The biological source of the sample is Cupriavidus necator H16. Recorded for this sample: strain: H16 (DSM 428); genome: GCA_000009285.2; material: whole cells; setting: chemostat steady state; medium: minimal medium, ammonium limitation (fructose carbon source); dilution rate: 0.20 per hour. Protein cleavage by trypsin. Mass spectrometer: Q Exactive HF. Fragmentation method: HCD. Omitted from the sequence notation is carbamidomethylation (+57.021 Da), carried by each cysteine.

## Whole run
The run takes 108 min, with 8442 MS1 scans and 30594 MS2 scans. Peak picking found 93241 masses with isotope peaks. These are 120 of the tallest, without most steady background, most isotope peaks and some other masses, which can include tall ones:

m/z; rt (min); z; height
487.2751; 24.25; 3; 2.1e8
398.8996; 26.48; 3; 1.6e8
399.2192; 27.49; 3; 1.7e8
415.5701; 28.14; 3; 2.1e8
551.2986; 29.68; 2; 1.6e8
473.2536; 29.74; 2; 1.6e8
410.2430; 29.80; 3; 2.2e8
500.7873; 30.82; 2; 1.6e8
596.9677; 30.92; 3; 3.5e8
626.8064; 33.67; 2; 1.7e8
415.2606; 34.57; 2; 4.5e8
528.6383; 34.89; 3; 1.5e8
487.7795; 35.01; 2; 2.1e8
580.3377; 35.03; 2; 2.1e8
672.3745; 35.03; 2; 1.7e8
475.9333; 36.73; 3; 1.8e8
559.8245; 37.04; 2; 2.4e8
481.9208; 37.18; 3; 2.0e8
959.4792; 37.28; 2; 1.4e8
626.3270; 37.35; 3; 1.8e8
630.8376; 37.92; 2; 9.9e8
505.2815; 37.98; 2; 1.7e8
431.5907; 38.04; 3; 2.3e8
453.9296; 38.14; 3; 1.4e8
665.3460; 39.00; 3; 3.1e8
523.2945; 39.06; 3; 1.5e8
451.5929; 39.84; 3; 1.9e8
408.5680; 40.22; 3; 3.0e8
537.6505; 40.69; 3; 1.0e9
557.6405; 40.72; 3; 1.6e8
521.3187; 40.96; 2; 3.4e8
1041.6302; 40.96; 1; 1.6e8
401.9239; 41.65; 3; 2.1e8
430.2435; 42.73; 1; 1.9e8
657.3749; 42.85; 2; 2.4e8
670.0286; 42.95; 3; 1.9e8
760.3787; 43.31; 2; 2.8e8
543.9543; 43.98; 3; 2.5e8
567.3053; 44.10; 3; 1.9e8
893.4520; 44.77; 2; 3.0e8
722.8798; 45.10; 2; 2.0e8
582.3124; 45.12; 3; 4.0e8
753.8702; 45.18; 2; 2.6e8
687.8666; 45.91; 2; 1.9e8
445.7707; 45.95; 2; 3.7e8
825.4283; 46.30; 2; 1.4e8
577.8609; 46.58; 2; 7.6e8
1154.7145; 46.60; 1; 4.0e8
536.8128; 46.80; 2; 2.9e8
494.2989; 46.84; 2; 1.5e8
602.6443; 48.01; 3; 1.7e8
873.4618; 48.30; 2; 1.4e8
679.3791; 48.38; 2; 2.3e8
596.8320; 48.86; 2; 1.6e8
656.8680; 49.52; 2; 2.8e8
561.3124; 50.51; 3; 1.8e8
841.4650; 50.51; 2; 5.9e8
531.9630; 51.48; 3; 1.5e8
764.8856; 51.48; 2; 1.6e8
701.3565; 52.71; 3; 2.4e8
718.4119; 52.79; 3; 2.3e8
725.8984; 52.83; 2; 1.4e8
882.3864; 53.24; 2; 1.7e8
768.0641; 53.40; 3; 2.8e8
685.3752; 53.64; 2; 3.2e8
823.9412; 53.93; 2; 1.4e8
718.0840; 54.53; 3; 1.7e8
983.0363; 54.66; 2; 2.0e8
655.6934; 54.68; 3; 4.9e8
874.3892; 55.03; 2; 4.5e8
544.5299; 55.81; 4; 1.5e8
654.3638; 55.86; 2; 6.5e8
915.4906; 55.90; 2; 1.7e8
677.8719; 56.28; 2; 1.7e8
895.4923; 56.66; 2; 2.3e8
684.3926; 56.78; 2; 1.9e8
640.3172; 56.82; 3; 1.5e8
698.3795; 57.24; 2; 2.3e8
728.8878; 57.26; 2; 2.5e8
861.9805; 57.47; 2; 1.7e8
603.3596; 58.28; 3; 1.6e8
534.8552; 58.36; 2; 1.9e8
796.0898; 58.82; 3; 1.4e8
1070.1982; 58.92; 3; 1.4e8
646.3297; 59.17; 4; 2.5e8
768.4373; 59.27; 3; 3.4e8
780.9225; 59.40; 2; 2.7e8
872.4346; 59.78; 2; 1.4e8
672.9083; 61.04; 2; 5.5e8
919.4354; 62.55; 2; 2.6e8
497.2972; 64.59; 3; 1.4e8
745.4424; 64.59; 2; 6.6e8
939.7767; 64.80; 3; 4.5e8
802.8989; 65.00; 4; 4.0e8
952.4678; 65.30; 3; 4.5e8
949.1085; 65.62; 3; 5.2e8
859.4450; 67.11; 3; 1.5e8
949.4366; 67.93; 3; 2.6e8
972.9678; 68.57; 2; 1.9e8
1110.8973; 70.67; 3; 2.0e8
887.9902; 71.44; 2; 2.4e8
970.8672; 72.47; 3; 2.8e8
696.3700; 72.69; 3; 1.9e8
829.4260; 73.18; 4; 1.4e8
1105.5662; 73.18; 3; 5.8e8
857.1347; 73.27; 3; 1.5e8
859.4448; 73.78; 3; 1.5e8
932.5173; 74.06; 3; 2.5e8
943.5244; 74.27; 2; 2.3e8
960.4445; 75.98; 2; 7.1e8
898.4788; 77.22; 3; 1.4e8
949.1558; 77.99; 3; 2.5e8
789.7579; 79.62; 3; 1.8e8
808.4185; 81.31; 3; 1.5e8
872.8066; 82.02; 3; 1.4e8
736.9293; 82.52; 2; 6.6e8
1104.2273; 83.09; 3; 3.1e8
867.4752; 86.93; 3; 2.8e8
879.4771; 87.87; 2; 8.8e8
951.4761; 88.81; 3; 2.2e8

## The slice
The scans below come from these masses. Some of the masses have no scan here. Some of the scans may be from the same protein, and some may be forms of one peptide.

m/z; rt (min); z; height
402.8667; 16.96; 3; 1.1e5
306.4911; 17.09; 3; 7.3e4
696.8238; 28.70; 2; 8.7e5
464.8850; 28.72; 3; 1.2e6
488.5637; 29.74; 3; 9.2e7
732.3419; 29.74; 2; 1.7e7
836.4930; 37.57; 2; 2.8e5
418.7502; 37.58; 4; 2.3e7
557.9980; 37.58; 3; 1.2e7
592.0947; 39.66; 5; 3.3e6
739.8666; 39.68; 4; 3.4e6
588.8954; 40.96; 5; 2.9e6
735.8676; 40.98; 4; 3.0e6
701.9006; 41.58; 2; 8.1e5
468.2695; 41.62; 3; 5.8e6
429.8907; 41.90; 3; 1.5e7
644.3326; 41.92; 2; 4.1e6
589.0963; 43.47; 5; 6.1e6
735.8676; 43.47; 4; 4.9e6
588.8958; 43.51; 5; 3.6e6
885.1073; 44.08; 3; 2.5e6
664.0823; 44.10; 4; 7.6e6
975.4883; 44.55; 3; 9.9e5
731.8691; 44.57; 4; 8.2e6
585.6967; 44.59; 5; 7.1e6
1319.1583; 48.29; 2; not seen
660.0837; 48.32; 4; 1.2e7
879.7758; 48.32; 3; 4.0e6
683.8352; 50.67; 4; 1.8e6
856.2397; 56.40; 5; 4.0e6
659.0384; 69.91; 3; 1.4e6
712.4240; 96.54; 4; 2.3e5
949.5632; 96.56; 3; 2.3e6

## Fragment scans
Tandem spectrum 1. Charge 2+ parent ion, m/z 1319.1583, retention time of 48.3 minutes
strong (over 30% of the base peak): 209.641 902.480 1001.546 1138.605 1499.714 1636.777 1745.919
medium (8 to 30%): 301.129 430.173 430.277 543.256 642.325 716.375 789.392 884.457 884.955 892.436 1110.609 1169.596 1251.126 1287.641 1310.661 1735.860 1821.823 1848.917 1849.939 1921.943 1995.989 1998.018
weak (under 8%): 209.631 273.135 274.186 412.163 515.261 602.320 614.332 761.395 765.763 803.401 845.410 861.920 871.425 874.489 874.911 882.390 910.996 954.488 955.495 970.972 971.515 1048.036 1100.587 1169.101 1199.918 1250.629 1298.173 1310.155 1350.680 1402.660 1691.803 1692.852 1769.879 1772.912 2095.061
Candidates, best first:
- HYEIVFIVHPDQSEQVPAMIER (99%)
Protein: Small ribosomal subunit protein bS6 (rpsF, Q0K9E5)
Peaks accounted for: [(716.375, "y6"), (1287.641, "y11"), (1402.660, "y12"), (1499.714, "y13"), (1636.777, "y14"), (1848.917, "y16"), (1995.989, "y17"), (2095.061, "y18"), (1048.036, "y18(2+)"), (1169.101, "y20(2+)"), (1250.629, "y21(2+)"), (301.129, "b2"), (430.173, "b3"), (543.256, "b4"), (642.325, "b5"), (789.392, "b6"), (902.480, "b7"), (1001.546, "b8"), (1138.605, "b9"), (1350.680, "b11"), (1921.943, "b16"), (412.163, "b3-H2O"), (884.457, "b7-H2O"), (273.135, "a2"), (515.261, "a4"), (614.332, "a5"), (761.395, "a6"), (1110.609, "a9"), (1310.155, "prec-H2O(2+)"), (1169.596, "y20(2+) M+1")]

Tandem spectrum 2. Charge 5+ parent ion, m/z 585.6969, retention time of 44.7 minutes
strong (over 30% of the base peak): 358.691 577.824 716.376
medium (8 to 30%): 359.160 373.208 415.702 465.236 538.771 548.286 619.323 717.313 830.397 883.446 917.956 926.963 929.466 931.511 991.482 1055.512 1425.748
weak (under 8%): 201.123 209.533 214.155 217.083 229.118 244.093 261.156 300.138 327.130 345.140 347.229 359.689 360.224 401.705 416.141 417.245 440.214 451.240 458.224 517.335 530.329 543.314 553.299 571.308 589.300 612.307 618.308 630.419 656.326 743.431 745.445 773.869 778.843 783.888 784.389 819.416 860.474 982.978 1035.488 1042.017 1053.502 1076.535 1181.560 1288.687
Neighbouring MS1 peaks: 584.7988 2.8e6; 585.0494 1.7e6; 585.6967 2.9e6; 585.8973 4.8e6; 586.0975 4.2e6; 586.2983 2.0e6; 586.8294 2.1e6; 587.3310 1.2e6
Against scan 1, this peptide measures about 287.15 Da heavier. The peaks in common include that scan's y6. Shifted by that mass: scan 1's b3 to 717.313 (b5 here), b4 to 830.397 (b6 here), b5 to 929.466 (b7 here), b6 to 1076.535 (b8 here), b8 to 1288.687 (b10 here).
Candidates, best first:
- MRHYEIVFIVHPDQSEQVPAMIER (99%)
Protein: Small ribosomal subunit protein bS6 (rpsF, Q0K9E5)
Peaks accounted for: [(417.245, "y3"), (548.286, "y4"), (619.323, "y5"), (716.376, "y6"), (358.691, "y6(2+)"), (717.313, "b5"), (359.160, "b5(2+)"), (830.397, "b6"), (415.702, "b6(2+)"), (929.466, "b7"), (465.236, "b7(2+)"), (1076.535, "b8"), (538.771, "b8(2+)"), (1288.687, "b10"), (1425.748, "b11"), (819.416, "b13(2+)"), (883.446, "b14(2+)"), (589.300, "b14(3+)"), (926.963, "b15(2+)"), (618.308, "b15(3+)"), (991.482, "b16(2+)"), (1055.512, "b17(2+)"), (917.956, "b15-H2O(2+)"), (982.978, "b16-NH3(2+)"), (217.083, "internal SE"), (244.093, "internal DQ"), (300.138, "internal PAM"), (327.130, "internal QSE-H2O"), (345.140, "internal QSE")]

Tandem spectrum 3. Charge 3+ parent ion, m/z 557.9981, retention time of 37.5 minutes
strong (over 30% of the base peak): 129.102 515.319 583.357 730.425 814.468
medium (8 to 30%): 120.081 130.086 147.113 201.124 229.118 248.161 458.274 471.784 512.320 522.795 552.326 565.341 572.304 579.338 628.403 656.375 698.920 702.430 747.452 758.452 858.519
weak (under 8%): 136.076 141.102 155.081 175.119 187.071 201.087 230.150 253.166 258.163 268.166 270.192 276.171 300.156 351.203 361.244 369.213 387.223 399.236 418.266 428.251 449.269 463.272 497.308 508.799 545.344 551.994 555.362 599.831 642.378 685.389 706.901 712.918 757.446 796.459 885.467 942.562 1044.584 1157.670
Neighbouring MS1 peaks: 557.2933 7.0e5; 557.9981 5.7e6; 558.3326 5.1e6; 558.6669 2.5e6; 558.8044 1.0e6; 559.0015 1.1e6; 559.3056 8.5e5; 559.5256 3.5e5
Candidates, best first:
- IREIAFKGEIPGLTK (99%)
Protein: Small ribosomal subunit protein uS14 (rpsN, Q0K632)
Peaks accounted for: [(147.113, "y1"), (248.161, "y2"), (361.244, "y3"), (418.266, "y4"), (515.319, "y5"), (258.163, "y5(2+)"), (628.403, "y6"), (757.446, "y7"), (814.468, "y8"), (942.562, "y9"), (471.784, "y9(2+)"), (270.192, "b2"), (399.236, "b3"), (512.320, "b4"), (583.357, "b5"), (730.425, "b6"), (858.519, "b7"), (458.274, "b8(2+)"), (1044.584, "b9"), (522.795, "b9(2+)"), (1157.670, "b10"), (579.338, "b10(2+)"), (656.375, "b12(2+)"), (712.918, "b13(2+)"), (129.102, "y1-H2O"), (130.086, "y1-NH3"), (230.150, "y2-H2O"), (201.124, "y4-NH3(2+)"), (497.308, "y5-H2O"), (796.459, "y8-H2O"), (463.272, "y9-NH3(2+)"), (253.166, "b2-NH3"), (565.341, "b5-H2O"), (449.269, "b8-H2O(2+)"), (555.362, "a5"), (702.430, "a6"), (551.994, "prec-H2O(3+)"), (552.326, "prec-NH3(3+)"), (155.081, "internal PG"), (187.071, "internal GE"), (268.166, "internal IPG"), (276.171, "internal FK"), (300.156, "internal GEI"), (369.213, "internal PGLT"), (428.251, "internal KGEI"), (120.081, "imm F")]

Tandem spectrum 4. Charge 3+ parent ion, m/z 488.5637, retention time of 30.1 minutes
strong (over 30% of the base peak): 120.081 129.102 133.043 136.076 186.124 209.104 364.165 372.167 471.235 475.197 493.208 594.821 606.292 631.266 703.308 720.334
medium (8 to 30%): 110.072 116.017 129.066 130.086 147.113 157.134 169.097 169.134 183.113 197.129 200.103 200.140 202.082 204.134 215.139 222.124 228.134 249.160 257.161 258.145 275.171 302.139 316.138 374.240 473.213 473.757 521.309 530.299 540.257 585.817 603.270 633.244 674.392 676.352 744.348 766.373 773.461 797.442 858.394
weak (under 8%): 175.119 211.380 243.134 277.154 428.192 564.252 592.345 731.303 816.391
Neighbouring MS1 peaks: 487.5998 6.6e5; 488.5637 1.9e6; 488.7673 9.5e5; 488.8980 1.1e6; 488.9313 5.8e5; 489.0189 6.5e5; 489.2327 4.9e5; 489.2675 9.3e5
Candidates, best first:
- AHYVCLNIECGK (99%)
Protein: Small ribosomal subunit protein bS6 (rpsF, Q0K9E5)
Peaks accounted for: [(147.113, "y1"), (204.134, "y2"), (364.165, "y3"), (493.208, "y4"), (606.292, "y5"), (720.334, "y6"), (209.104, "b2"), (372.167, "b3"), (471.235, "b4"), (631.266, "b5"), (316.138, "b5(2+)"), (744.348, "b6"), (858.394, "b7"), (129.102, "y1-H2O"), (130.086, "y1-NH3"), (186.124, "y2-H2O"), (475.197, "y4-H2O"), (703.308, "y6-NH3"), (816.391, "y7-NH3"), (603.270, "a5"), (200.140, "internal LN-CO"), (215.139, "internal IE-CO"), (228.134, "internal LN"), (243.134, "internal IE"), (110.072, "imm H"), (133.043, "imm C(cam)"), (136.076, "imm Y")]

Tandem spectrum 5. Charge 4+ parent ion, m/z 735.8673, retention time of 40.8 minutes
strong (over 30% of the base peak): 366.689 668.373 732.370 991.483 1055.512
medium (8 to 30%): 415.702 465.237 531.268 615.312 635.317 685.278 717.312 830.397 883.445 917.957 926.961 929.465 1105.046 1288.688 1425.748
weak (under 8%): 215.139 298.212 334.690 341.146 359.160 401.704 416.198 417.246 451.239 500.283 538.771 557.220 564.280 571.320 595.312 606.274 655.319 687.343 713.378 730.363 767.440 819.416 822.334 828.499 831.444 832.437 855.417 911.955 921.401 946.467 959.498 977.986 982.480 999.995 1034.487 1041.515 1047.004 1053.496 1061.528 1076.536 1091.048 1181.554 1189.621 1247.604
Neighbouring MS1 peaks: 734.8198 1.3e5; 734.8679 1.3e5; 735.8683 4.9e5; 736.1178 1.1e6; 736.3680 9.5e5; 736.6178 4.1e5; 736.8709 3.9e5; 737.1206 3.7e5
Relative to scan 2, the neutral mass is about 15.99 Da heavier. The peaks in common include that scan's b10, b11, b13(2+), b14(2+), b15(2+), b16(2+), b17(2+) and y3. Moved by the same mass, divided by the ion's charge: scan 2's y4 to 564.280, y5 to 635.317, y6 to 732.370, y6(2+) to 366.689.
Candidates, best first:
- MRHYEIVFIVHPDQSEQVPAM(ox)IER (99%)
Protein: Small ribosomal subunit protein bS6 (rpsF, Q0K9E5)
Peaks accounted for: [(417.246, "y3"), (564.280, "y4"), (635.317, "y5"), (732.370, "y6"), (366.689, "y6(2+)"), (831.444, "y7"), (959.498, "y8"), (717.312, "b5"), (359.160, "b5(2+)"), (830.397, "b6"), (415.702, "b6(2+)"), (929.465, "b7"), (465.237, "b7(2+)"), (1076.536, "b8"), (538.771, "b8(2+)"), (1189.621, "b9"), (595.312, "b9(2+)"), (1288.688, "b10"), (1425.748, "b11"), (713.378, "b11(2+)"), (819.416, "b13(2+)"), (883.445, "b14(2+)"), (926.961, "b15(2+)"), (991.483, "b16(2+)"), (1055.512, "b17(2+)"), (1105.046, "b18(2+)"), (500.283, "y4-CH4SO"), (571.320, "y5-CH4SO"), (668.373, "y6-CH4SO"), (334.690, "y6-CH4SO(2+)"), (767.440, "y7-CH4SO"), (917.957, "b15-H2O(2+)"), (982.480, "b16-H2O(2+)"), (1047.004, "b17-NH3(2+)"), (341.146, "internal PDQ"), (557.220, "internal PDQSE"), (685.278, "internal PDQSEQ")]

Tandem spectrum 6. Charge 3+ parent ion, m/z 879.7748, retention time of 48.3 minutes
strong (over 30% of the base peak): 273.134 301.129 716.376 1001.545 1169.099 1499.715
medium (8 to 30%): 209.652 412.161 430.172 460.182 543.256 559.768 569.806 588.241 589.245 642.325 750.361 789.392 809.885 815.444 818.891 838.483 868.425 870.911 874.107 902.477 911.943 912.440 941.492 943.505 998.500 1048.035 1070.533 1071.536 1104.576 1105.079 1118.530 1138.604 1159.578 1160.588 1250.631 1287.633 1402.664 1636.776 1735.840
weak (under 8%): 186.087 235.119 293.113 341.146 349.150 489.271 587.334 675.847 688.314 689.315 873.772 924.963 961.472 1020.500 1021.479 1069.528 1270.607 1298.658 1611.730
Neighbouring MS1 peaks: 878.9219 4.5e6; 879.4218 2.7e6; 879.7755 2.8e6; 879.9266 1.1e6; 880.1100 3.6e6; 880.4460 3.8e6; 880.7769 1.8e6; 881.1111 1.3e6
The same neutral mass as scan 1, at another charge and at about the same time. Shared peaks include scan 1's y6, y11, y12, y13, y14, y18(2+), y20(2+) and y21(2+).
Candidates, best first:
- HYEIVFIVHPDQSEQVPAMIER (99%)
Protein: Small ribosomal subunit protein bS6 (rpsF, Q0K9E5)
Peaks accounted for: [(716.376, "y6"), (815.444, "y7"), (943.505, "y8"), (1159.578, "y10"), (1287.633, "y11"), (1402.664, "y12"), (1499.715, "y13"), (750.361, "y13(2+)"), (1636.776, "y14"), (818.891, "y14(2+)"), (1735.840, "y15"), (868.425, "y15(2+)"), (924.963, "y16(2+)"), (998.500, "y17(2+)"), (1048.035, "y18(2+)"), (1104.576, "y19(2+)"), (1169.099, "y20(2+)"), (1250.631, "y21(2+)"), (301.129, "b2"), (430.172, "b3"), (543.256, "b4"), (642.325, "b5"), (789.392, "b6"), (902.477, "b7"), (1001.545, "b8"), (1138.604, "b9"), (569.806, "b9(2+)"), (675.847, "b11(2+)"), (911.943, "b15(2+)"), (961.472, "b16(2+)"), (1270.607, "y11-NH3"), (809.885, "y14-H2O(2+)"), (1160.588, "y20-NH3(2+)"), (412.161, "b3-H2O"), (273.134, "a2"), (873.772, "prec-H2O(3+)"), (874.107, "prec-NH3(3+)"), (235.119, "internal HP"), (293.113, "internal YE"), (341.146, "internal PDQ"), (489.271, "internal EIVF"), (912.440, "b15(2+) M+1"), (1105.079, "y19(2+) M+1")]

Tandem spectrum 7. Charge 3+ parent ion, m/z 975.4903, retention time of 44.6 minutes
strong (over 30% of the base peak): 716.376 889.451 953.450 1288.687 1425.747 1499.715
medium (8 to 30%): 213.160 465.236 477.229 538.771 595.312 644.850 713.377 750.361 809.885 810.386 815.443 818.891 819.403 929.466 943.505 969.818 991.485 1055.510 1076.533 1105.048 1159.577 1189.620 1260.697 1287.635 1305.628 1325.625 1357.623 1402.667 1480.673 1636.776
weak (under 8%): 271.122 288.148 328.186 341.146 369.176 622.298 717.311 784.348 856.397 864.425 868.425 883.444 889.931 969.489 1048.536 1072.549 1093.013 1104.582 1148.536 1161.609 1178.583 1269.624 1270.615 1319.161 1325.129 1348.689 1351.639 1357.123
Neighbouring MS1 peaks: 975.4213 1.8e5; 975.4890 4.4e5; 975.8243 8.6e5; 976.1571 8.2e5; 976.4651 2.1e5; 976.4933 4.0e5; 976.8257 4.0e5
The same neutral mass as scan 2, at another charge and at about the same time. Recurring here: that scan's b8, b8(2+), b10, b11, b14(2+), b16(2+), b17(2+) and y6.
Candidates, best first:
- MRHYEIVFIVHPDQSEQVPAMIER (99%)
Protein: Small ribosomal subunit protein bS6 (rpsF, Q0K9E5)
Peaks accounted for: [(716.376, "y6"), (815.443, "y7"), (943.505, "y8"), (1072.549, "y9"), (1159.577, "y10"), (1287.635, "y11"), (1402.667, "y12"), (1499.715, "y13"), (750.361, "y13(2+)"), (1636.776, "y14"), (818.891, "y14(2+)"), (868.425, "y15(2+)"), (1104.582, "y19(2+)"), (1319.161, "y22(2+)"), (288.148, "b2"), (717.311, "b5"), (929.466, "b7"), (465.236, "b7(2+)"), (1076.533, "b8"), (538.771, "b8(2+)"), (1189.620, "b9"), (595.312, "b9(2+)"), (1288.687, "b10"), (644.850, "b10(2+)"), (1425.747, "b11"), (713.377, "b11(2+)"), (883.444, "b14(2+)"), (991.485, "b16(2+)"), (1055.510, "b17(2+)"), (1105.048, "b18(2+)"), (1269.624, "y11-H2O"), (1270.615, "y11-NH3"), (809.885, "y14-H2O(2+)"), (271.122, "b2-NH3"), (1048.536, "a8"), (1260.697, "a10"), (969.489, "prec-H2O(3+)"), (969.818, "prec-NH3(3+)"), (213.160, "internal IV"), (341.146, "internal PDQ"), (810.386, "y14-H2O(2+) M+1")]

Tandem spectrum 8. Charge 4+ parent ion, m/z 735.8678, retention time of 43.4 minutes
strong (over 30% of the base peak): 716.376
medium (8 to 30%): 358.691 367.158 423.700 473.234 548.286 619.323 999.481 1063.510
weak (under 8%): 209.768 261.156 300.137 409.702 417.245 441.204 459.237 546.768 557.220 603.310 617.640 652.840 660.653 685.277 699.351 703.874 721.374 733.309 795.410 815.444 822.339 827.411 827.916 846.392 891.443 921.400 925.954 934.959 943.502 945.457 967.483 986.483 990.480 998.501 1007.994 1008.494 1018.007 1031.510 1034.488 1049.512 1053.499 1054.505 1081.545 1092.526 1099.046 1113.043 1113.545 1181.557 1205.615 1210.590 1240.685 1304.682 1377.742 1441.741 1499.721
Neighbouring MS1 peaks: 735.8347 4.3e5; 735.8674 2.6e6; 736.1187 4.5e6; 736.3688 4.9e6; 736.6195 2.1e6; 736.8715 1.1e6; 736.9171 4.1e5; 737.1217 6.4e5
Compared with scan 7, the neutral mass is about 15.99 Da heavier. Recurring here: that scan's y6, y7, y8 and y13. Moved by the same mass, divided by the ion's charge: that scan's b5 to 733.309, b7 to 945.457, b7(2+) to 473.234, b8 to 1092.526, b8(2+) to 546.768.
Candidates, best first:
- M(ox)RHYEIVFIVHPDQSEQVPAMIER (99%)
Protein: Small ribosomal subunit protein bS6 (rpsF, Q0K9E5)
Peaks accounted for: [(417.245, "y3"), (548.286, "y4"), (619.323, "y5"), (716.376, "y6"), (358.691, "y6(2+)"), (815.444, "y7"), (943.502, "y8"), (1499.721, "y13"), (998.501, "y17(2+)"), (441.204, "b3"), (733.309, "b5"), (367.158, "b5(2+)"), (846.392, "b6"), (423.700, "b6(2+)"), (945.457, "b7"), (473.234, "b7(2+)"), (1092.526, "b8"), (546.768, "b8(2+)"), (1205.615, "b9"), (603.310, "b9(2+)"), (1304.682, "b10"), (652.840, "b10(2+)"), (1441.741, "b11"), (721.374, "b11(2+)"), (827.411, "b13(2+)"), (891.443, "b14(2+)"), (934.959, "b15(2+)"), (999.481, "b16(2+)"), (1063.510, "b17(2+)"), (1113.043, "b18(2+)"), (699.351, "y6-NH3"), (1240.685, "b10-CH4SO"), (1377.742, "b11-CH4SO"), (925.954, "b15-H2O(2+)"), (990.480, "b16-H2O(2+)"), (1054.505, "b17-H2O(2+)"), (300.137, "internal PAM"), (557.220, "internal PDQSE"), (685.277, "internal PDQSEQ"), (827.916, "b13(2+) M+1"), (1113.545, "b18(2+) M+1")]

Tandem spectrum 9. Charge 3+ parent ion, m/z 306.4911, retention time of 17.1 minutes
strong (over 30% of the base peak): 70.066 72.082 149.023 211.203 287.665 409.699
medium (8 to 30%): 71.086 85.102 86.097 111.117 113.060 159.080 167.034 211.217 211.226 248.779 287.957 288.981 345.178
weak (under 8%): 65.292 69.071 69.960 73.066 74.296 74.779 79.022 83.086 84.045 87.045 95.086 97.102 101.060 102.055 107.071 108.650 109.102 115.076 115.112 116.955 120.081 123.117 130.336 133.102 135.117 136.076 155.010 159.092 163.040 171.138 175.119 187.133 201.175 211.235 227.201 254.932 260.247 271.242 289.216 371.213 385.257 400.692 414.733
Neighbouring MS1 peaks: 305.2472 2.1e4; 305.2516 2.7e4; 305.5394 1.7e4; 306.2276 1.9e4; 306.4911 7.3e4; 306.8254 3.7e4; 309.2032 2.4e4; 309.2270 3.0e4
Candidates, best first:
- VEDWGRR (90%)
Protein: Small ribosomal subunit protein bS6 (rpsF, Q0K9E5)
Peaks accounted for: [(175.119, "y1"), (287.665, "y4(2+)"), (345.178, "y5(2+)"), (409.699, "y6(2+)"), (371.213, "y3-NH3"), (400.692, "y6-H2O(2+)"), (72.082, "imm V"), (84.045, "imm E-H2O"), (102.055, "imm E"), (159.092, "imm W")]

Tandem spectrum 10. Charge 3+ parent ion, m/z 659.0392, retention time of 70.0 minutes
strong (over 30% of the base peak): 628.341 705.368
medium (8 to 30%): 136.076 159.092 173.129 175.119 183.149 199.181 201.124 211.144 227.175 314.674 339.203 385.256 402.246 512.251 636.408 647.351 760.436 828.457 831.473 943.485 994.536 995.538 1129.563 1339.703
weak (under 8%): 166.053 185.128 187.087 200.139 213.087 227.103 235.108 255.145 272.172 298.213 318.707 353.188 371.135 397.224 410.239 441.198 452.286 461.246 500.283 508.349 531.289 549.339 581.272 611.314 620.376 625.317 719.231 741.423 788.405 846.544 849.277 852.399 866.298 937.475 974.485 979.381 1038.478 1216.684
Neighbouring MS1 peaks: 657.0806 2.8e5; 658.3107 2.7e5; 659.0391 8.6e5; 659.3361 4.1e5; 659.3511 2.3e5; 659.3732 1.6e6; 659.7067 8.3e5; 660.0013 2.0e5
Candidates, best first:
- ILAPLQPLWDSLPELNR (99%)
Protein: DUF3106 domain-containing protein (H16_A1032, Q0KCU7)
Peaks accounted for: [(175.119, "y1"), (402.246, "y3"), (531.289, "y4"), (628.341, "y5"), (314.674, "y5(2+)"), (741.423, "y6"), (828.457, "y7"), (943.485, "y8"), (1129.563, "y9"), (1339.703, "y11"), (227.175, "b2"), (298.213, "b3"), (508.349, "b5"), (636.408, "b6"), (846.544, "b8"), (611.314, "y5-NH3"), (1216.684, "b11-H2O"), (199.181, "a2"), (173.129, "internal SL-CO"), (183.149, "internal PL-CO"), (185.128, "internal LA"), (201.124, "internal SL"), (211.144, "internal PL"), (227.103, "internal PE"), (339.203, "internal PLQ"), (397.224, "internal PLW"), (410.239, "internal APLQ"), (452.286, "internal LQPL"), (512.251, "internal PLWD"), (549.339, "internal PLQPL"), (159.092, "imm W")]

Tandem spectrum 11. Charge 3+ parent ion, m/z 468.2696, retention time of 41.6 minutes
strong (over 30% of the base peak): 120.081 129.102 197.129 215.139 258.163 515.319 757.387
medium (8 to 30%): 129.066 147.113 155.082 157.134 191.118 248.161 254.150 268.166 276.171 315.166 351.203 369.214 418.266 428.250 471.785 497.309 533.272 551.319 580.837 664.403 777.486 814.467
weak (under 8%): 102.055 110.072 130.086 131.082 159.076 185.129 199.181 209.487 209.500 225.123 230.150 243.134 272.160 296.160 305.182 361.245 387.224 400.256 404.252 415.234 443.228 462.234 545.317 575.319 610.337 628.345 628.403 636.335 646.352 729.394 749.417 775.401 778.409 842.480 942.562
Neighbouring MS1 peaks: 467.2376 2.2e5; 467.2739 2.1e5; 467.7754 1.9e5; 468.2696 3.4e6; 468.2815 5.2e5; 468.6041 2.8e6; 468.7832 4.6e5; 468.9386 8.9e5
Compared with scan 3, this peptide measures about 269.19 Da lighter. Recurring here: scan 3's y3, y4, y5, y5(2+), y6, y8, y9 and y9(2+). Shifted by that mass: that scan's b4 to 243.134 (b2 here), b9 to 775.401 (b7 here).
Candidates, best first:
- EIAFKGEIPGLTK (99%)
Protein: Small ribosomal subunit protein uS14 (rpsN, Q0K632)
Peaks accounted for: [(147.113, "y1"), (248.161, "y2"), (361.245, "y3"), (418.266, "y4"), (515.319, "y5"), (258.163, "y5(2+)"), (628.403, "y6"), (814.467, "y8"), (942.562, "y9"), (471.785, "y9(2+)"), (545.317, "y10(2+)"), (580.837, "y11(2+)"), (243.134, "b2"), (646.352, "b6"), (775.401, "b7"), (129.102, "y1-H2O"), (130.086, "y1-NH3"), (230.150, "y2-H2O"), (400.256, "y4-H2O"), (497.309, "y5-H2O"), (225.123, "b2-H2O"), (296.160, "b3-H2O"), (443.228, "b4-H2O"), (628.345, "b6-H2O"), (315.166, "b6-NH3(2+)"), (757.387, "b7-H2O"), (102.055, "a1"), (215.139, "a2"), (155.082, "internal PG"), (157.134, "internal IA-CO"), (185.129, "internal IA"), (268.166, "internal IPG"), (276.171, "internal FK"), (369.214, "internal PGLT"), (428.250, "internal KGEI"), (462.234, "internal FKGE"), (120.081, "imm F")]
Probable co-eluting peptide: GTILFVGTK (2+, m/z 468.28): b2 159.076, b3 272.160, y3 305.182, y4 404.252, y5 551.319, y6 664.403, y7 777.486

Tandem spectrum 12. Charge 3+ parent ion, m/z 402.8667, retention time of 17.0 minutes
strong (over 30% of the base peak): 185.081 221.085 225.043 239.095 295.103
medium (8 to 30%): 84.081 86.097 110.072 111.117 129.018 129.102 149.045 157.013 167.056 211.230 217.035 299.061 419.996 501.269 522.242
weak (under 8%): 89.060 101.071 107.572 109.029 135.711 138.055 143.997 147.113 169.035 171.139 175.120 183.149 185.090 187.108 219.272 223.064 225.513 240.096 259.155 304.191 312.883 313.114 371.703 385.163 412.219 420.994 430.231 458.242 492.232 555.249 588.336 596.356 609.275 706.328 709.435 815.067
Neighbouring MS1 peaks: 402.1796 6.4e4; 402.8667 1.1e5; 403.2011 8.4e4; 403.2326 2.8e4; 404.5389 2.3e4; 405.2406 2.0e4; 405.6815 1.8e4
Candidates, best first:
- KAETAPSPMM(ox)K (45%)
- KAETAPSPM(ox)MK (45%)
Localization is not certain.
Protein: Small ribosomal subunit protein bS6 (rpsF, Q0K9E5)
Fragments explained for the leading candidate: [(147.113, "y1"), (522.242, "y4"), (609.275, "y5"), (706.328, "y6"), (430.231, "b4"), (501.269, "b5"), (129.102, "y1-H2O"), (458.242, "y4-CH4SO"), (412.219, "b4-H2O"), (84.081, "imm K-NH3")]

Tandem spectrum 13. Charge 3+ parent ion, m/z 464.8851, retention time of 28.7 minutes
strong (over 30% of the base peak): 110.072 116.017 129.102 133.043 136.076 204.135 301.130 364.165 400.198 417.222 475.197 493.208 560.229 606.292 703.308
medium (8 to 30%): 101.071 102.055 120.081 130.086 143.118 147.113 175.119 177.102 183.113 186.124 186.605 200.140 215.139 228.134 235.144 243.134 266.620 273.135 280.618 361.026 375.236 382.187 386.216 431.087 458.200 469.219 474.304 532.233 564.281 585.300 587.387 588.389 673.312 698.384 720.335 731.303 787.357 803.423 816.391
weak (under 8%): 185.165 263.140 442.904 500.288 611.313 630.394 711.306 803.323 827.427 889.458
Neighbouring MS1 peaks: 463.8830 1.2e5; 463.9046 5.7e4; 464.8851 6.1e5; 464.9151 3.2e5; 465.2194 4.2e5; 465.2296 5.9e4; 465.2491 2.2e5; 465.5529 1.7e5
Against scan 4, this peptide measures about 71.04 Da lighter. Recurring here: scan 4's y1, y2, y3, y4, y5 and y6. Shifted by that mass, divided by the ion's charge: scan 4's b3 to 301.130 (b2 here), b4 to 400.198 (b3 here), b5 to 560.229 (b4 here), b5(2+) to 280.618 (b4(2+) here), b6 to 673.312 (b5 here).
Candidates, best first:
- HYVCLNIECGK (99%)
Protein: Small ribosomal subunit protein bS6 (rpsF, Q0K9E5)
Peaks accounted for: [(147.113, "y1"), (204.135, "y2"), (364.165, "y3"), (493.208, "y4"), (606.292, "y5"), (720.335, "y6"), (301.130, "b2"), (400.198, "b3"), (560.229, "b4"), (280.618, "b4(2+)"), (673.312, "b5"), (787.357, "b6"), (129.102, "y1-H2O"), (130.086, "y1-NH3"), (186.124, "y2-H2O"), (475.197, "y4-H2O"), (703.308, "y6-NH3"), (816.391, "y7-NH3"), (382.187, "b3-H2O"), (273.135, "a2"), (532.233, "a4"), (200.140, "internal LN-CO"), (215.139, "internal IE-CO"), (228.134, "internal LN"), (235.144, "internal YV-CO"), (243.134, "internal IE"), (263.140, "internal YV"), (102.055, "imm E"), (110.072, "imm H"), (133.043, "imm C(cam)"), (136.076, "imm Y")]

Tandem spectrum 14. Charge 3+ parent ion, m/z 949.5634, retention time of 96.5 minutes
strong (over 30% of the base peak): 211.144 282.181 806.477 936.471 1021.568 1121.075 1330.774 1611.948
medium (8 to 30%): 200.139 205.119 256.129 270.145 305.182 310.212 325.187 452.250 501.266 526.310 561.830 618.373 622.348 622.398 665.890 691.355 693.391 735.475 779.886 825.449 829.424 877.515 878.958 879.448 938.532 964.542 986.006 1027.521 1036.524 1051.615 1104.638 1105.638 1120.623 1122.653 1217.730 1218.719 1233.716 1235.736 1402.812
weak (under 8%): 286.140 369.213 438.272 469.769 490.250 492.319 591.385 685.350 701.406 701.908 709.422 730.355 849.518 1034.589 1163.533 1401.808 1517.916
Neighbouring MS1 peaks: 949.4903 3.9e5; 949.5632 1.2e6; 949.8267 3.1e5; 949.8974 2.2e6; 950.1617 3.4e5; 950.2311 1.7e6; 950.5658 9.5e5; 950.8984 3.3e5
Candidates, best first:
- ATTLNPNLLLAIPLAPLVGSAIAGLFGTK (99%)
Protein: NADH dehydrogenase chain L (nuoL, Q0KCR9)
Peaks accounted for: [(305.182, "y3"), (452.250, "y4"), (693.391, "y7"), (806.477, "y8"), (877.515, "y9"), (964.542, "y10"), (1021.568, "y11"), (1233.716, "y13"), (1330.774, "y14"), (665.890, "y14(2+)"), (1401.808, "y15"), (701.406, "y15(2+)"), (1611.948, "y17"), (501.266, "b5"), (825.449, "b8"), (938.532, "b9"), (1051.615, "b10"), (1122.653, "b11"), (1235.736, "b12"), (256.129, "b3-H2O"), (369.213, "b4-H2O"), (1034.589, "b10-NH3"), (1104.638, "b11-H2O"), (1217.730, "b12-H2O"), (1218.719, "b12-NH3"), (211.144, "internal IP"), (282.181, "internal AIP"), (310.212, "internal PLV"), (325.187, "internal LNP"), (438.272, "internal PNLL"), (492.319, "internal PLAPL"), (591.385, "internal PLAPLV"), (701.908, "y15(2+) M+1"), (1105.638, "b11-H2O M+1"), (1402.812, "y15 M+1")]

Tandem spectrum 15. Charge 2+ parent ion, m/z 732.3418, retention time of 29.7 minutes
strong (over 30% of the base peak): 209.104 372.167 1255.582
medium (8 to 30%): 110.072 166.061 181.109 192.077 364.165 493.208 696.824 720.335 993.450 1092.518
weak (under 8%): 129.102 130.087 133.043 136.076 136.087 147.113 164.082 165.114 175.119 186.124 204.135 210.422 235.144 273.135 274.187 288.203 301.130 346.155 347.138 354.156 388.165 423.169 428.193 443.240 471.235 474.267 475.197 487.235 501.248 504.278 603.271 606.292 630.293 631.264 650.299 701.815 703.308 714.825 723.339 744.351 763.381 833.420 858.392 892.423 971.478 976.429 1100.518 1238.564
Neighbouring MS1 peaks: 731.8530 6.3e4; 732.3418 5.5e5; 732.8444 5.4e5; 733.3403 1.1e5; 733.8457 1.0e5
The same neutral mass as scan 4, in a different charge state and at about the same time. Recurring here: that scan's b6, b7, y1, y2, y3, y4, y5 and y6.
Candidates, best first:
- AHYVCLNIECGK (99%)
Protein: Small ribosomal subunit protein bS6 (rpsF, Q0K9E5)
Peaks accounted for: [(147.113, "y1"), (204.135, "y2"), (364.165, "y3"), (493.208, "y4"), (606.292, "y5"), (720.335, "y6"), (833.420, "y7"), (993.450, "y8"), (1092.518, "y9"), (1255.582, "y10"), (696.824, "y11(2+)"), (209.104, "b2"), (372.167, "b3"), (471.235, "b4"), (631.264, "b5"), (744.351, "b6"), (858.392, "b7"), (971.478, "b8"), (1100.518, "b9"), (129.102, "y1-H2O"), (130.087, "y1-NH3"), (186.124, "y2-H2O"), (346.155, "y3-H2O"), (347.138, "y3-NH3"), (475.197, "y4-H2O"), (703.308, "y6-NH3"), (976.429, "y8-NH3"), (1238.564, "y10-NH3"), (354.156, "b3-H2O"), (181.109, "a2"), (443.240, "a4"), (603.271, "a5"), (723.339, "prec-H2O(2+)"), (273.135, "internal HY-CO"), (301.130, "internal HY"), (388.165, "internal CLN"), (423.169, "internal YVC"), (487.235, "internal VCLN"), (501.248, "internal CLNI"), (110.072, "imm H"), (133.043, "imm C(cam)"), (136.076, "imm Y")]

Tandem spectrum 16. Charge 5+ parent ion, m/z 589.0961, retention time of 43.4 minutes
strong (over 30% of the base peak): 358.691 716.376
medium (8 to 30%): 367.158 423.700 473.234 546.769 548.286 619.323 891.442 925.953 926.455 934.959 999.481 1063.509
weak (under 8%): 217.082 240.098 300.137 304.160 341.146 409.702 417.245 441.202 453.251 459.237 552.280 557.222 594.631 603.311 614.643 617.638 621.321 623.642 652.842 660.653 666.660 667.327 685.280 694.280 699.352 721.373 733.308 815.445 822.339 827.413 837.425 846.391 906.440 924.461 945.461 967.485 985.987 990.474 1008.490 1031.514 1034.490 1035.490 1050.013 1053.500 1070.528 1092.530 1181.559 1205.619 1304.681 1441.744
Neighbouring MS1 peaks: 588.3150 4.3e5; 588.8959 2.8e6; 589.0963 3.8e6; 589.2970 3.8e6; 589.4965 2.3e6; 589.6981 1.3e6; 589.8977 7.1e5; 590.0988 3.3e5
Candidates, best first:
- M(ox)RHYEIVFIVHPDQSEQVPAMIER via the M+1 peak (99%)
Protein: Small ribosomal subunit protein bS6 (rpsF, Q0K9E5)
Peaks accounted for: [(304.160, "y2"), (417.245, "y3"), (548.286, "y4"), (619.323, "y5"), (716.376, "y6"), (358.691, "y6(2+)"), (815.445, "y7"), (441.202, "b3"), (733.308, "b5"), (367.158, "b5(2+)"), (846.391, "b6"), (423.700, "b6(2+)"), (945.461, "b7"), (473.234, "b7(2+)"), (1092.530, "b8"), (546.769, "b8(2+)"), (1205.619, "b9"), (603.311, "b9(2+)"), (1304.681, "b10"), (652.842, "b10(2+)"), (1441.744, "b11"), (721.373, "b11(2+)"), (827.413, "b13(2+)"), (891.442, "b14(2+)"), (594.631, "b14(3+)"), (934.959, "b15(2+)"), (623.642, "b15(3+)"), (999.481, "b16(2+)"), (666.660, "b16(3+)"), (1063.509, "b17(2+)"), (699.352, "y6-NH3"), (925.953, "b15-H2O(2+)"), (926.455, "b15-NH3(2+)"), (990.474, "b16-H2O(2+)"), (217.082, "internal SE"), (300.137, "internal PAM"), (341.146, "internal PDQ"), (557.222, "internal PDQSE"), (685.280, "internal PDQSEQ")]

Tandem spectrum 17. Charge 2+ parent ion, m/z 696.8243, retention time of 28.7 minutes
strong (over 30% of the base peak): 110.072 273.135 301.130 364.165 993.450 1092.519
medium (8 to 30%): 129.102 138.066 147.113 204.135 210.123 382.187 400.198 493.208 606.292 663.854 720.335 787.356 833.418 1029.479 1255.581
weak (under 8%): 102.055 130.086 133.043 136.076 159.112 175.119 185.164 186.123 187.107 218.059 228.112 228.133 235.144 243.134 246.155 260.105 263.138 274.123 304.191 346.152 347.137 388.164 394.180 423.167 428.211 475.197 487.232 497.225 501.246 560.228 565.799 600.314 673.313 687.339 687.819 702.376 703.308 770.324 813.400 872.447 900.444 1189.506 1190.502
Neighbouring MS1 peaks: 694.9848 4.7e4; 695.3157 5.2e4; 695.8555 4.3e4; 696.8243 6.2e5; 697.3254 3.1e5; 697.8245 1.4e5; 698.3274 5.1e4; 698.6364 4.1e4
The same neutral mass as scan 13, at another charge and at about the same time. Recurring here: scan 13's b5, b6, y1, y2, y3, y4, y5 and y6.
Candidates, best first:
- HYVCLNIECGK (99%)
Protein: Small ribosomal subunit protein bS6 (rpsF, Q0K9E5)
Peaks accounted for: [(147.113, "y1"), (204.135, "y2"), (364.165, "y3"), (493.208, "y4"), (606.292, "y5"), (720.335, "y6"), (833.418, "y7"), (993.450, "y8"), (497.225, "y8(2+)"), (1092.519, "y9"), (1255.581, "y10"), (301.130, "b2"), (400.198, "b3"), (560.228, "b4"), (673.313, "b5"), (787.356, "b6"), (394.180, "b6(2+)"), (900.444, "b7"), (1029.479, "b8"), (1189.506, "b9"), (129.102, "y1-H2O"), (130.086, "y1-NH3"), (186.123, "y2-H2O"), (187.107, "y2-NH3"), (346.152, "y3-H2O"), (347.137, "y3-NH3"), (475.197, "y4-H2O"), (703.308, "y6-NH3"), (382.187, "b3-H2O"), (770.324, "b6-NH3"), (273.135, "a2"), (872.447, "a7"), (687.819, "prec-H2O(2+)"), (218.059, "internal CG"), (228.133, "internal LN"), (235.144, "internal YV-CO"), (243.134, "internal IE"), (260.105, "internal VC"), (263.138, "internal YV"), (274.123, "internal CL"), (388.164, "internal CLN"), (423.167, "internal YVC"), (487.232, "internal VCLN"), (501.246, "internal CLNI"), (102.055, "imm E"), (110.072, "imm H"), (133.043, "imm C(cam)"), (136.076, "imm Y")]

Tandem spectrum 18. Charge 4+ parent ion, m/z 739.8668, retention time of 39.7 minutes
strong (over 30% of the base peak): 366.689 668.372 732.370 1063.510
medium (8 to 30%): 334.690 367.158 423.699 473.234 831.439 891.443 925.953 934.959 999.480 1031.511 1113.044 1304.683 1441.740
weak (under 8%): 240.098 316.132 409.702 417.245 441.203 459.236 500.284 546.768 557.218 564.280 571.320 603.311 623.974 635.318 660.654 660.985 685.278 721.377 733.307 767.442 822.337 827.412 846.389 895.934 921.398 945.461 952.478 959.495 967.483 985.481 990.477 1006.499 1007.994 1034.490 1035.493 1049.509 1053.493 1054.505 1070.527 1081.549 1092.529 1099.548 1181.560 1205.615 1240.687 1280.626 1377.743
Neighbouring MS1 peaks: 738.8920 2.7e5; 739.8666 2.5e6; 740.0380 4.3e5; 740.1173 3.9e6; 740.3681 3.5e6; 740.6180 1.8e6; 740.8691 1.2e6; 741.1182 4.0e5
Compared with scan 8, this peptide measures about 16.00 Da heavier. The peaks in common include that scan's b11(2+), b13(2+), b14(2+), b15(2+), b16(2+), b17(2+), b18(2+) and y3. Moved by the same mass, divided by the ion's charge: that scan's y4 to 564.280, y5 to 635.318, y6 to 732.370, y6(2+) to 366.689, y7 to 831.439.
Candidates, best first:
- M(ox)RHYEIVFIVHPDQSEQVPAM(ox)IER (99%)
Protein: Small ribosomal subunit protein bS6 (rpsF, Q0K9E5)
Peaks accounted for: [(417.245, "y3"), (564.280, "y4"), (635.318, "y5"), (732.370, "y6"), (366.689, "y6(2+)"), (831.439, "y7"), (959.495, "y8"), (1006.499, "y17(2+)"), (441.203, "b3"), (733.307, "b5"), (367.158, "b5(2+)"), (846.389, "b6"), (423.699, "b6(2+)"), (945.461, "b7"), (473.234, "b7(2+)"), (1092.529, "b8"), (546.768, "b8(2+)"), (1205.615, "b9"), (603.311, "b9(2+)"), (1304.683, "b10"), (1441.740, "b11"), (721.377, "b11(2+)"), (827.412, "b13(2+)"), (891.443, "b14(2+)"), (934.959, "b15(2+)"), (999.480, "b16(2+)"), (1063.510, "b17(2+)"), (1113.044, "b18(2+)"), (500.284, "y4-CH4SO"), (571.320, "y5-CH4SO"), (668.372, "y6-CH4SO"), (334.690, "y6-CH4SO(2+)"), (767.442, "y7-CH4SO"), (1070.527, "y9-H2O"), (1240.687, "b10-CH4SO"), (1377.743, "b11-CH4SO"), (925.953, "b15-H2O(2+)"), (990.477, "b16-H2O(2+)"), (1054.505, "b17-H2O(2+)"), (316.132, "internal PAM(ox)"), (557.218, "internal PDQSE"), (685.278, "internal PDQSEQ")]

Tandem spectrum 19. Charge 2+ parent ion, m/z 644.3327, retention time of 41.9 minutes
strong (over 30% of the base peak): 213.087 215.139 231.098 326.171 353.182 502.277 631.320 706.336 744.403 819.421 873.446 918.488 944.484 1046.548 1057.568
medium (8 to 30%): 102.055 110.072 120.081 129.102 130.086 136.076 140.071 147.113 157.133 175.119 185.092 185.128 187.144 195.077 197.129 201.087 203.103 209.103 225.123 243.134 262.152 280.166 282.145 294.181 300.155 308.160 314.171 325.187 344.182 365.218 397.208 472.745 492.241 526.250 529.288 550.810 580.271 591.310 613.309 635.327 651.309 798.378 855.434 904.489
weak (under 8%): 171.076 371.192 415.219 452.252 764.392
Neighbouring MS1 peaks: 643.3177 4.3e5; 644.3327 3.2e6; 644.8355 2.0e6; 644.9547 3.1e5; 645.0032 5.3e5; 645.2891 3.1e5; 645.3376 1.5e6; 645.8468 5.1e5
Candidates, best first:
- ETLAELEHAFK (99%)
Protein: Small ribosomal subunit protein bS6 (rpsF, Q0K9E5)
Peaks accounted for: [(147.113, "y1"), (294.181, "y2"), (365.218, "y3"), (502.277, "y4"), (631.320, "y5"), (744.403, "y6"), (873.446, "y7"), (944.484, "y8"), (472.745, "y8(2+)"), (1057.568, "y9"), (529.288, "y9(2+)"), (231.098, "b2"), (344.182, "b3"), (415.219, "b4"), (129.102, "y1-H2O"), (130.086, "y1-NH3"), (613.309, "y5-H2O"), (855.434, "y7-H2O"), (213.087, "b2-H2O"), (326.171, "b3-H2O"), (397.208, "b4-H2O"), (526.250, "b5-H2O"), (102.055, "a1"), (203.103, "a2"), (635.327, "prec-H2O(2+)"), (157.133, "internal LA-CO"), (185.128, "internal LA"), (187.144, "internal TL-CO"), (197.129, "internal TL-H2O"), (201.087, "internal AE"), (209.103, "internal HA"), (215.139, "internal TL"), (225.123, "internal EL-H2O"), (243.134, "internal EL"), (314.171, "internal LAE"), (110.072, "imm H"), (120.081, "imm F")]

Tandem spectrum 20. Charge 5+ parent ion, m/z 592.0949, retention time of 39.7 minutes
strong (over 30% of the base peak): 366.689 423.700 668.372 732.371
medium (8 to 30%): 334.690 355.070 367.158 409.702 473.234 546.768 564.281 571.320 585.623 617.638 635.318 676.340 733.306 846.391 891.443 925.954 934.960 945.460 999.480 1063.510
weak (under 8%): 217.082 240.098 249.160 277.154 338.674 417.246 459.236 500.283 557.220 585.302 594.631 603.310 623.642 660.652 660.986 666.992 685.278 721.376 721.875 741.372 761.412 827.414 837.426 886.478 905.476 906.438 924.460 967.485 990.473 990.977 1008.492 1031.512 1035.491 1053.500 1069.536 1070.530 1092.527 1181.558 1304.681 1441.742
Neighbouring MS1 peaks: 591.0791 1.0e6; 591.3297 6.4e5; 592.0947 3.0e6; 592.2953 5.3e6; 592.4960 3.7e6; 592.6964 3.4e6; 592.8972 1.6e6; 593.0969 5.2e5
Same neutral mass as scan 18, at another charge and at about the same time. Shared peaks include scan 18's b15(2+), b16(2+), b17(2+), y3, y4, y5, y6 and y6(2+).
Candidates, best first:
- M(ox)RHYEIVFIVHPDQSEQVPAM(ox)IER (99%)
Protein: Small ribosomal subunit protein bS6 (rpsF, Q0K9E5)
Peaks accounted for: [(417.246, "y3"), (564.281, "y4"), (635.318, "y5"), (732.371, "y6"), (366.689, "y6(2+)"), (733.306, "b5"), (367.158, "b5(2+)"), (846.391, "b6"), (423.700, "b6(2+)"), (945.460, "b7"), (473.234, "b7(2+)"), (1092.527, "b8"), (546.768, "b8(2+)"), (603.310, "b9(2+)"), (1304.681, "b10"), (1441.742, "b11"), (721.376, "b11(2+)"), (827.414, "b13(2+)"), (891.443, "b14(2+)"), (594.631, "b14(3+)"), (934.960, "b15(2+)"), (623.642, "b15(3+)"), (999.480, "b16(2+)"), (1063.510, "b17(2+)"), (500.283, "y4-CH4SO"), (571.320, "y5-CH4SO"), (668.372, "y6-CH4SO"), (334.690, "y6-CH4SO(2+)"), (1070.530, "y9-H2O"), (924.460, "y16-NH3(2+)"), (925.954, "b15-H2O(2+)"), (990.473, "b16-H2O(2+)"), (217.082, "internal SE"), (557.220, "internal PDQSE"), (685.278, "internal PDQSEQ"), (721.875, "b11(2+) M+1"), (990.977, "b16-H2O(2+) M+1")]

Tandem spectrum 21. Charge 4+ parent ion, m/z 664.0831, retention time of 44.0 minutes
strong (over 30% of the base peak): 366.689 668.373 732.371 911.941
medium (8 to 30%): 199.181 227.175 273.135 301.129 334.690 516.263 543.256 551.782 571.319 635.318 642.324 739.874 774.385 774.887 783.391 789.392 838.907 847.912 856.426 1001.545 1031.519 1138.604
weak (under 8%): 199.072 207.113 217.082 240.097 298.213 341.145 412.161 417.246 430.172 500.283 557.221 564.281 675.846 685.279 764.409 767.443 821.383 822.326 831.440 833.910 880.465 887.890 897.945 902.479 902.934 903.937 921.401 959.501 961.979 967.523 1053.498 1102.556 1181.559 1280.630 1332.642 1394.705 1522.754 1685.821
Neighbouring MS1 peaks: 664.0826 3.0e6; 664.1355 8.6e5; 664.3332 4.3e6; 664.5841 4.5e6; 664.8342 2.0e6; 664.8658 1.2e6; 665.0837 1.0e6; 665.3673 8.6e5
Relative to scan 6, this peptide measures about 16.00 Da heavier. Recurring here: that scan's b4, b5, b6, b7, b8, b9, b11(2+) and b15(2+). Moved by the same mass: that scan's y6 to 732.371, y7 to 831.440, y8 to 959.501.
Candidates, best first:
- HYEIVFIVHPDQSEQVPAM(ox)IER (99%)
Protein: Small ribosomal subunit protein bS6 (rpsF, Q0K9E5)
Peaks accounted for: [(417.246, "y3"), (564.281, "y4"), (635.318, "y5"), (732.371, "y6"), (366.689, "y6(2+)"), (831.440, "y7"), (959.501, "y8"), (301.129, "b2"), (430.172, "b3"), (543.256, "b4"), (642.324, "b5"), (789.392, "b6"), (902.479, "b7"), (1001.545, "b8"), (1138.604, "b9"), (675.846, "b11(2+)"), (739.874, "b12(2+)"), (783.391, "b13(2+)"), (847.912, "b14(2+)"), (911.941, "b15(2+)"), (500.283, "y4-CH4SO"), (571.319, "y5-CH4SO"), (668.373, "y6-CH4SO"), (334.690, "y6-CH4SO(2+)"), (767.443, "y7-CH4SO"), (412.161, "b3-H2O"), (774.385, "b13-H2O(2+)"), (838.907, "b14-H2O(2+)"), (902.934, "b15-H2O(2+)"), (273.135, "a2"), (199.072, "internal SE-H2O"), (217.082, "internal SE"), (341.145, "internal PDQ"), (557.221, "internal PDQSE"), (685.279, "internal PDQSEQ"), (774.887, "b13-H2O(2+) M+1")]
Probable co-eluting peptide: LIAPIAM(ox)EEGLR (2+, m/z 664.87): b2 227.175, b3 298.213, y7 821.383, y9 1031.519, y10 1102.556

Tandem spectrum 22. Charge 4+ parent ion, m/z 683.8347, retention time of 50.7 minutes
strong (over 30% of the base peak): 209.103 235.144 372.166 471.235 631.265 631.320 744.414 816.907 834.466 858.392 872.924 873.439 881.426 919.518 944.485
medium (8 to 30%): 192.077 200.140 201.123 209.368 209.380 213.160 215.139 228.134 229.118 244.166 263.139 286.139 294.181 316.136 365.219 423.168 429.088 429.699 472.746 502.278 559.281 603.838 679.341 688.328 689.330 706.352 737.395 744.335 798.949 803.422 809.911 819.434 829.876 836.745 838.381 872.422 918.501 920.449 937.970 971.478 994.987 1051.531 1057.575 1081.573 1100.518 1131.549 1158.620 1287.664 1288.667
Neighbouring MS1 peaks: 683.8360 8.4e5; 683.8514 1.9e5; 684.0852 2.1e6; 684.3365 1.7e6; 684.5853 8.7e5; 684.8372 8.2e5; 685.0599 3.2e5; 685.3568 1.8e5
Relative to scan 4, this peptide measures about 1268.64 Da heavier. Shared peaks include scan 4's b2, b3, b4, b5, b5(2+) and b7.
Candidates, best first:
- AHYVCLNIECGKETLAELEHAFK (99%)
Protein: Small ribosomal subunit protein bS6 (rpsF, Q0K9E5)
Peaks accounted for: [(294.181, "y2"), (365.219, "y3"), (502.278, "y4"), (631.320, "y5"), (873.439, "y7"), (944.485, "y8"), (472.746, "y8(2+)"), (1057.575, "y9"), (1158.620, "y10"), (1287.664, "y11"), (816.907, "y14(2+)"), (881.426, "y15(2+)"), (937.970, "y16(2+)"), (994.987, "y17(2+)"), (1051.531, "y18(2+)"), (1131.549, "y19(2+)"), (209.103, "b2"), (372.166, "b3"), (471.235, "b4"), (631.265, "b5"), (316.136, "b5(2+)"), (858.392, "b7"), (429.699, "b7(2+)"), (971.478, "b8"), (1100.518, "b9"), (838.381, "b14(2+)"), (872.422, "y15-H2O(2+)"), (829.876, "b14-NH3(2+)"), (200.140, "internal LN-CO"), (215.139, "internal TL"), (228.134, "internal LN"), (235.144, "internal YV-CO"), (263.139, "internal YV"), (423.168, "internal YVC"), (872.924, "y15-H2O(2+) M+1"), (1288.667, "y11 M+1")]
Probable co-eluting peptide: EGVYVLFAPSER (2+, m/z 683.85): b3 286.139, y5 559.281, y6 706.352, y7 819.434, y8 918.501, y9 1081.573

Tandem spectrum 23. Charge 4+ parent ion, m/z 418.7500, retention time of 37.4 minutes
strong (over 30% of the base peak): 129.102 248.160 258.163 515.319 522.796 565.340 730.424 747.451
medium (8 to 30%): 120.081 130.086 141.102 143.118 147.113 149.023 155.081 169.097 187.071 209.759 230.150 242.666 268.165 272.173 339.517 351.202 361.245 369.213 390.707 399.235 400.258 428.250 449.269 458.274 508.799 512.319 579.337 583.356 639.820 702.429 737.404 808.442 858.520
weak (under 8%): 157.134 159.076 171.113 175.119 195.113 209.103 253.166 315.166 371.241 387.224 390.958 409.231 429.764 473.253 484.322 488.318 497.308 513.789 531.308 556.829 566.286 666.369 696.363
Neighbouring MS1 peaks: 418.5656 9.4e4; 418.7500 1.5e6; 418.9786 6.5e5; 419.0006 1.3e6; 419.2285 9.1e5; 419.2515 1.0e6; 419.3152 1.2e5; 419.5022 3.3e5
Same neutral mass as scan 3, in a different charge state and at about the same time. Shared peaks include that scan's b8(2+), b9(2+), b10(2+), y1, y2, y3, y5 and y5(2+).
Candidates, best first:
- IREIAFKGEIPGLTK (99%)
Protein: Small ribosomal subunit protein uS14 (rpsN, Q0K632)
Peaks accounted for: [(147.113, "y1"), (248.160, "y2"), (361.245, "y3"), (515.319, "y5"), (258.163, "y5(2+)"), (399.235, "b3"), (512.319, "b4"), (583.356, "b5"), (730.424, "b6"), (858.520, "b7"), (429.764, "b7(2+)"), (458.274, "b8(2+)"), (522.796, "b9(2+)"), (579.337, "b10(2+)"), (129.102, "y1-H2O"), (130.086, "y1-NH3"), (230.150, "y2-H2O"), (400.258, "y4-H2O"), (497.308, "y5-H2O"), (253.166, "b2-NH3"), (565.340, "b5-H2O"), (449.269, "b8-H2O(2+)"), (513.789, "b9-H2O(2+)"), (371.241, "a3"), (484.322, "a4"), (702.429, "a6"), (143.118, "internal GL-CO"), (155.081, "internal PG"), (159.076, "internal GE-CO"), (171.113, "internal GL"), (187.071, "internal GE"), (268.165, "internal IPG"), (315.166, "internal KGE"), (369.213, "internal PGLT"), (428.250, "internal KGEI"), (120.081, "imm F")]

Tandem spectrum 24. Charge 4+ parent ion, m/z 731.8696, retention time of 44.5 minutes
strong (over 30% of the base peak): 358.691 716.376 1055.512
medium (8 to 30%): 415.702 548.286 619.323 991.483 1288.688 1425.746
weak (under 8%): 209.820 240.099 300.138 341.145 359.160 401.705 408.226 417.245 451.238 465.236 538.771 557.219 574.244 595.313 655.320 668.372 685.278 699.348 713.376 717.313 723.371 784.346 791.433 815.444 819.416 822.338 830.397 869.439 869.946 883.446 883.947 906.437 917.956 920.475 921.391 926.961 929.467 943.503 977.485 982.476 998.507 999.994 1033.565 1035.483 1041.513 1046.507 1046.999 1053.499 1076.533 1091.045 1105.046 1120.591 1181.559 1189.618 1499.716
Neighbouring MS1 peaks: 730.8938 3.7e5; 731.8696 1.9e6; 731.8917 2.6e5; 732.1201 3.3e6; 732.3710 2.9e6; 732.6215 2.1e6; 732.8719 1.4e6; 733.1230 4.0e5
Same neutral mass as scan 7, at another charge and at about the same time. Shared peaks include scan 7's b14(2+), b16(2+), b17(2+), b18(2+), y6, y7, y8 and y13.
Candidates, best first:
- MRHYEIVFIVHPDQSEQVPAMIER (99%)
Protein: Small ribosomal subunit protein bS6 (rpsF, Q0K9E5)
Peaks accounted for: [(417.245, "y3"), (548.286, "y4"), (619.323, "y5"), (716.376, "y6"), (358.691, "y6(2+)"), (815.444, "y7"), (408.226, "y7(2+)"), (943.503, "y8"), (1499.716, "y13"), (998.507, "y17(2+)"), (717.313, "b5"), (359.160, "b5(2+)"), (830.397, "b6"), (415.702, "b6(2+)"), (929.467, "b7"), (465.236, "b7(2+)"), (1076.533, "b8"), (538.771, "b8(2+)"), (1189.618, "b9"), (595.313, "b9(2+)"), (1288.688, "b10"), (1425.746, "b11"), (713.376, "b11(2+)"), (819.416, "b13(2+)"), (883.446, "b14(2+)"), (926.961, "b15(2+)"), (991.483, "b16(2+)"), (1055.512, "b17(2+)"), (1105.046, "b18(2+)"), (699.348, "y6-NH3"), (917.956, "b15-H2O(2+)"), (982.476, "b16-H2O(2+)"), (1046.507, "b17-H2O(2+)"), (1046.999, "b17-NH3(2+)"), (300.138, "internal PAM"), (341.145, "internal PDQ"), (557.219, "internal PDQSE"), (685.278, "internal PDQSEQ"), (883.947, "b14(2+) M+1")]

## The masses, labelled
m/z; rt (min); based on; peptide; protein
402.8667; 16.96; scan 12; KAETAPSPMM(ox)K (site uncertain); rpsF
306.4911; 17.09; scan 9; VEDWGRR; rpsF
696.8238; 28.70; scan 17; HYVCLNIECGK; rpsF
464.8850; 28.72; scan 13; HYVCLNIECGK; rpsF
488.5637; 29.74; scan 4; AHYVCLNIECGK; rpsF
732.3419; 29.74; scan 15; AHYVCLNIECGK; rpsF
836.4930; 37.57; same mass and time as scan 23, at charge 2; IREIAFKGEIPGLTK; rpsN
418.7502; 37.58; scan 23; IREIAFKGEIPGLTK; rpsN
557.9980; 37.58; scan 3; IREIAFKGEIPGLTK; rpsN
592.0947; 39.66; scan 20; M(ox)RHYEIVFIVHPDQSEQVPAM(ox)IER; rpsF
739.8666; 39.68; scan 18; M(ox)RHYEIVFIVHPDQSEQVPAM(ox)IER; rpsF
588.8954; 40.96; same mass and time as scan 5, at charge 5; MRHYEIVFIVHPDQSEQVPAM(ox)IER; rpsF
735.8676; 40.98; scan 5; MRHYEIVFIVHPDQSEQVPAM(ox)IER; rpsF
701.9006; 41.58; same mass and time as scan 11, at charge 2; EIAFKGEIPGLTK; rpsN
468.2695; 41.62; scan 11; EIAFKGEIPGLTK; rpsN
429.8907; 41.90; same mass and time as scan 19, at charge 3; ETLAELEHAFK; rpsF
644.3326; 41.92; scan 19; ETLAELEHAFK; rpsF
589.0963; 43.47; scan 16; M(ox)RHYEIVFIVHPDQSEQVPAMIER via the M+1 peak; rpsF
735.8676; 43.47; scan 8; M(ox)RHYEIVFIVHPDQSEQVPAMIER; rpsF
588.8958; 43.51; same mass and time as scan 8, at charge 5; M(ox)RHYEIVFIVHPDQSEQVPAMIER; rpsF
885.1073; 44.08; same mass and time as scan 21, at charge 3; HYEIVFIVHPDQSEQVPAM(ox)IER; rpsF
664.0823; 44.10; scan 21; HYEIVFIVHPDQSEQVPAM(ox)IER; rpsF
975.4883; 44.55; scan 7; MRHYEIVFIVHPDQSEQVPAMIER; rpsF
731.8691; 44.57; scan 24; MRHYEIVFIVHPDQSEQVPAMIER; rpsF
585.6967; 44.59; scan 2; MRHYEIVFIVHPDQSEQVPAMIER; rpsF
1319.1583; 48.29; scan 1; HYEIVFIVHPDQSEQVPAMIER; rpsF
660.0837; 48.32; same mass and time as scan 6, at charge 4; HYEIVFIVHPDQSEQVPAMIER; rpsF
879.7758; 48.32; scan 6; HYEIVFIVHPDQSEQVPAMIER; rpsF
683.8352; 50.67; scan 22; AHYVCLNIECGKETLAELEHAFK; rpsF
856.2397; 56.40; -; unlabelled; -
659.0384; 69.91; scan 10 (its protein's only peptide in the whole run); ILAPLQPLWDSLPELNR; DUF3106 domain-containing protein (Q0KCU7) (rests on one peptide)
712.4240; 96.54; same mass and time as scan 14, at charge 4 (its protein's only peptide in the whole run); ATTLNPNLLLAIPLAPLVGSAIAGLFGTK; nuoL (rests on one peptide)
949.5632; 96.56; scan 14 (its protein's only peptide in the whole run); ATTLNPNLLLAIPLAPLVGSAIAGLFGTK; nuoL (rests on one peptide)

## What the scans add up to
- Scans 1, 2, 4, 5, 6, 7, 8, 9, 12, 13, 15, 16, 17, 18, 19, 20, 21, 22 and 24: 8 peptides of Small ribosomal subunit protein bS6 (rpsF, Q0K9E5). These scans cover residues 1-24, 39-45, 57-79 and 94-104 of its 124 residues.
- Scans 3, 11 and 23: 2 peptides of Small ribosomal subunit protein uS14 (rpsN, Q0K632). These scans cover residues 84-98 of its 101 residues.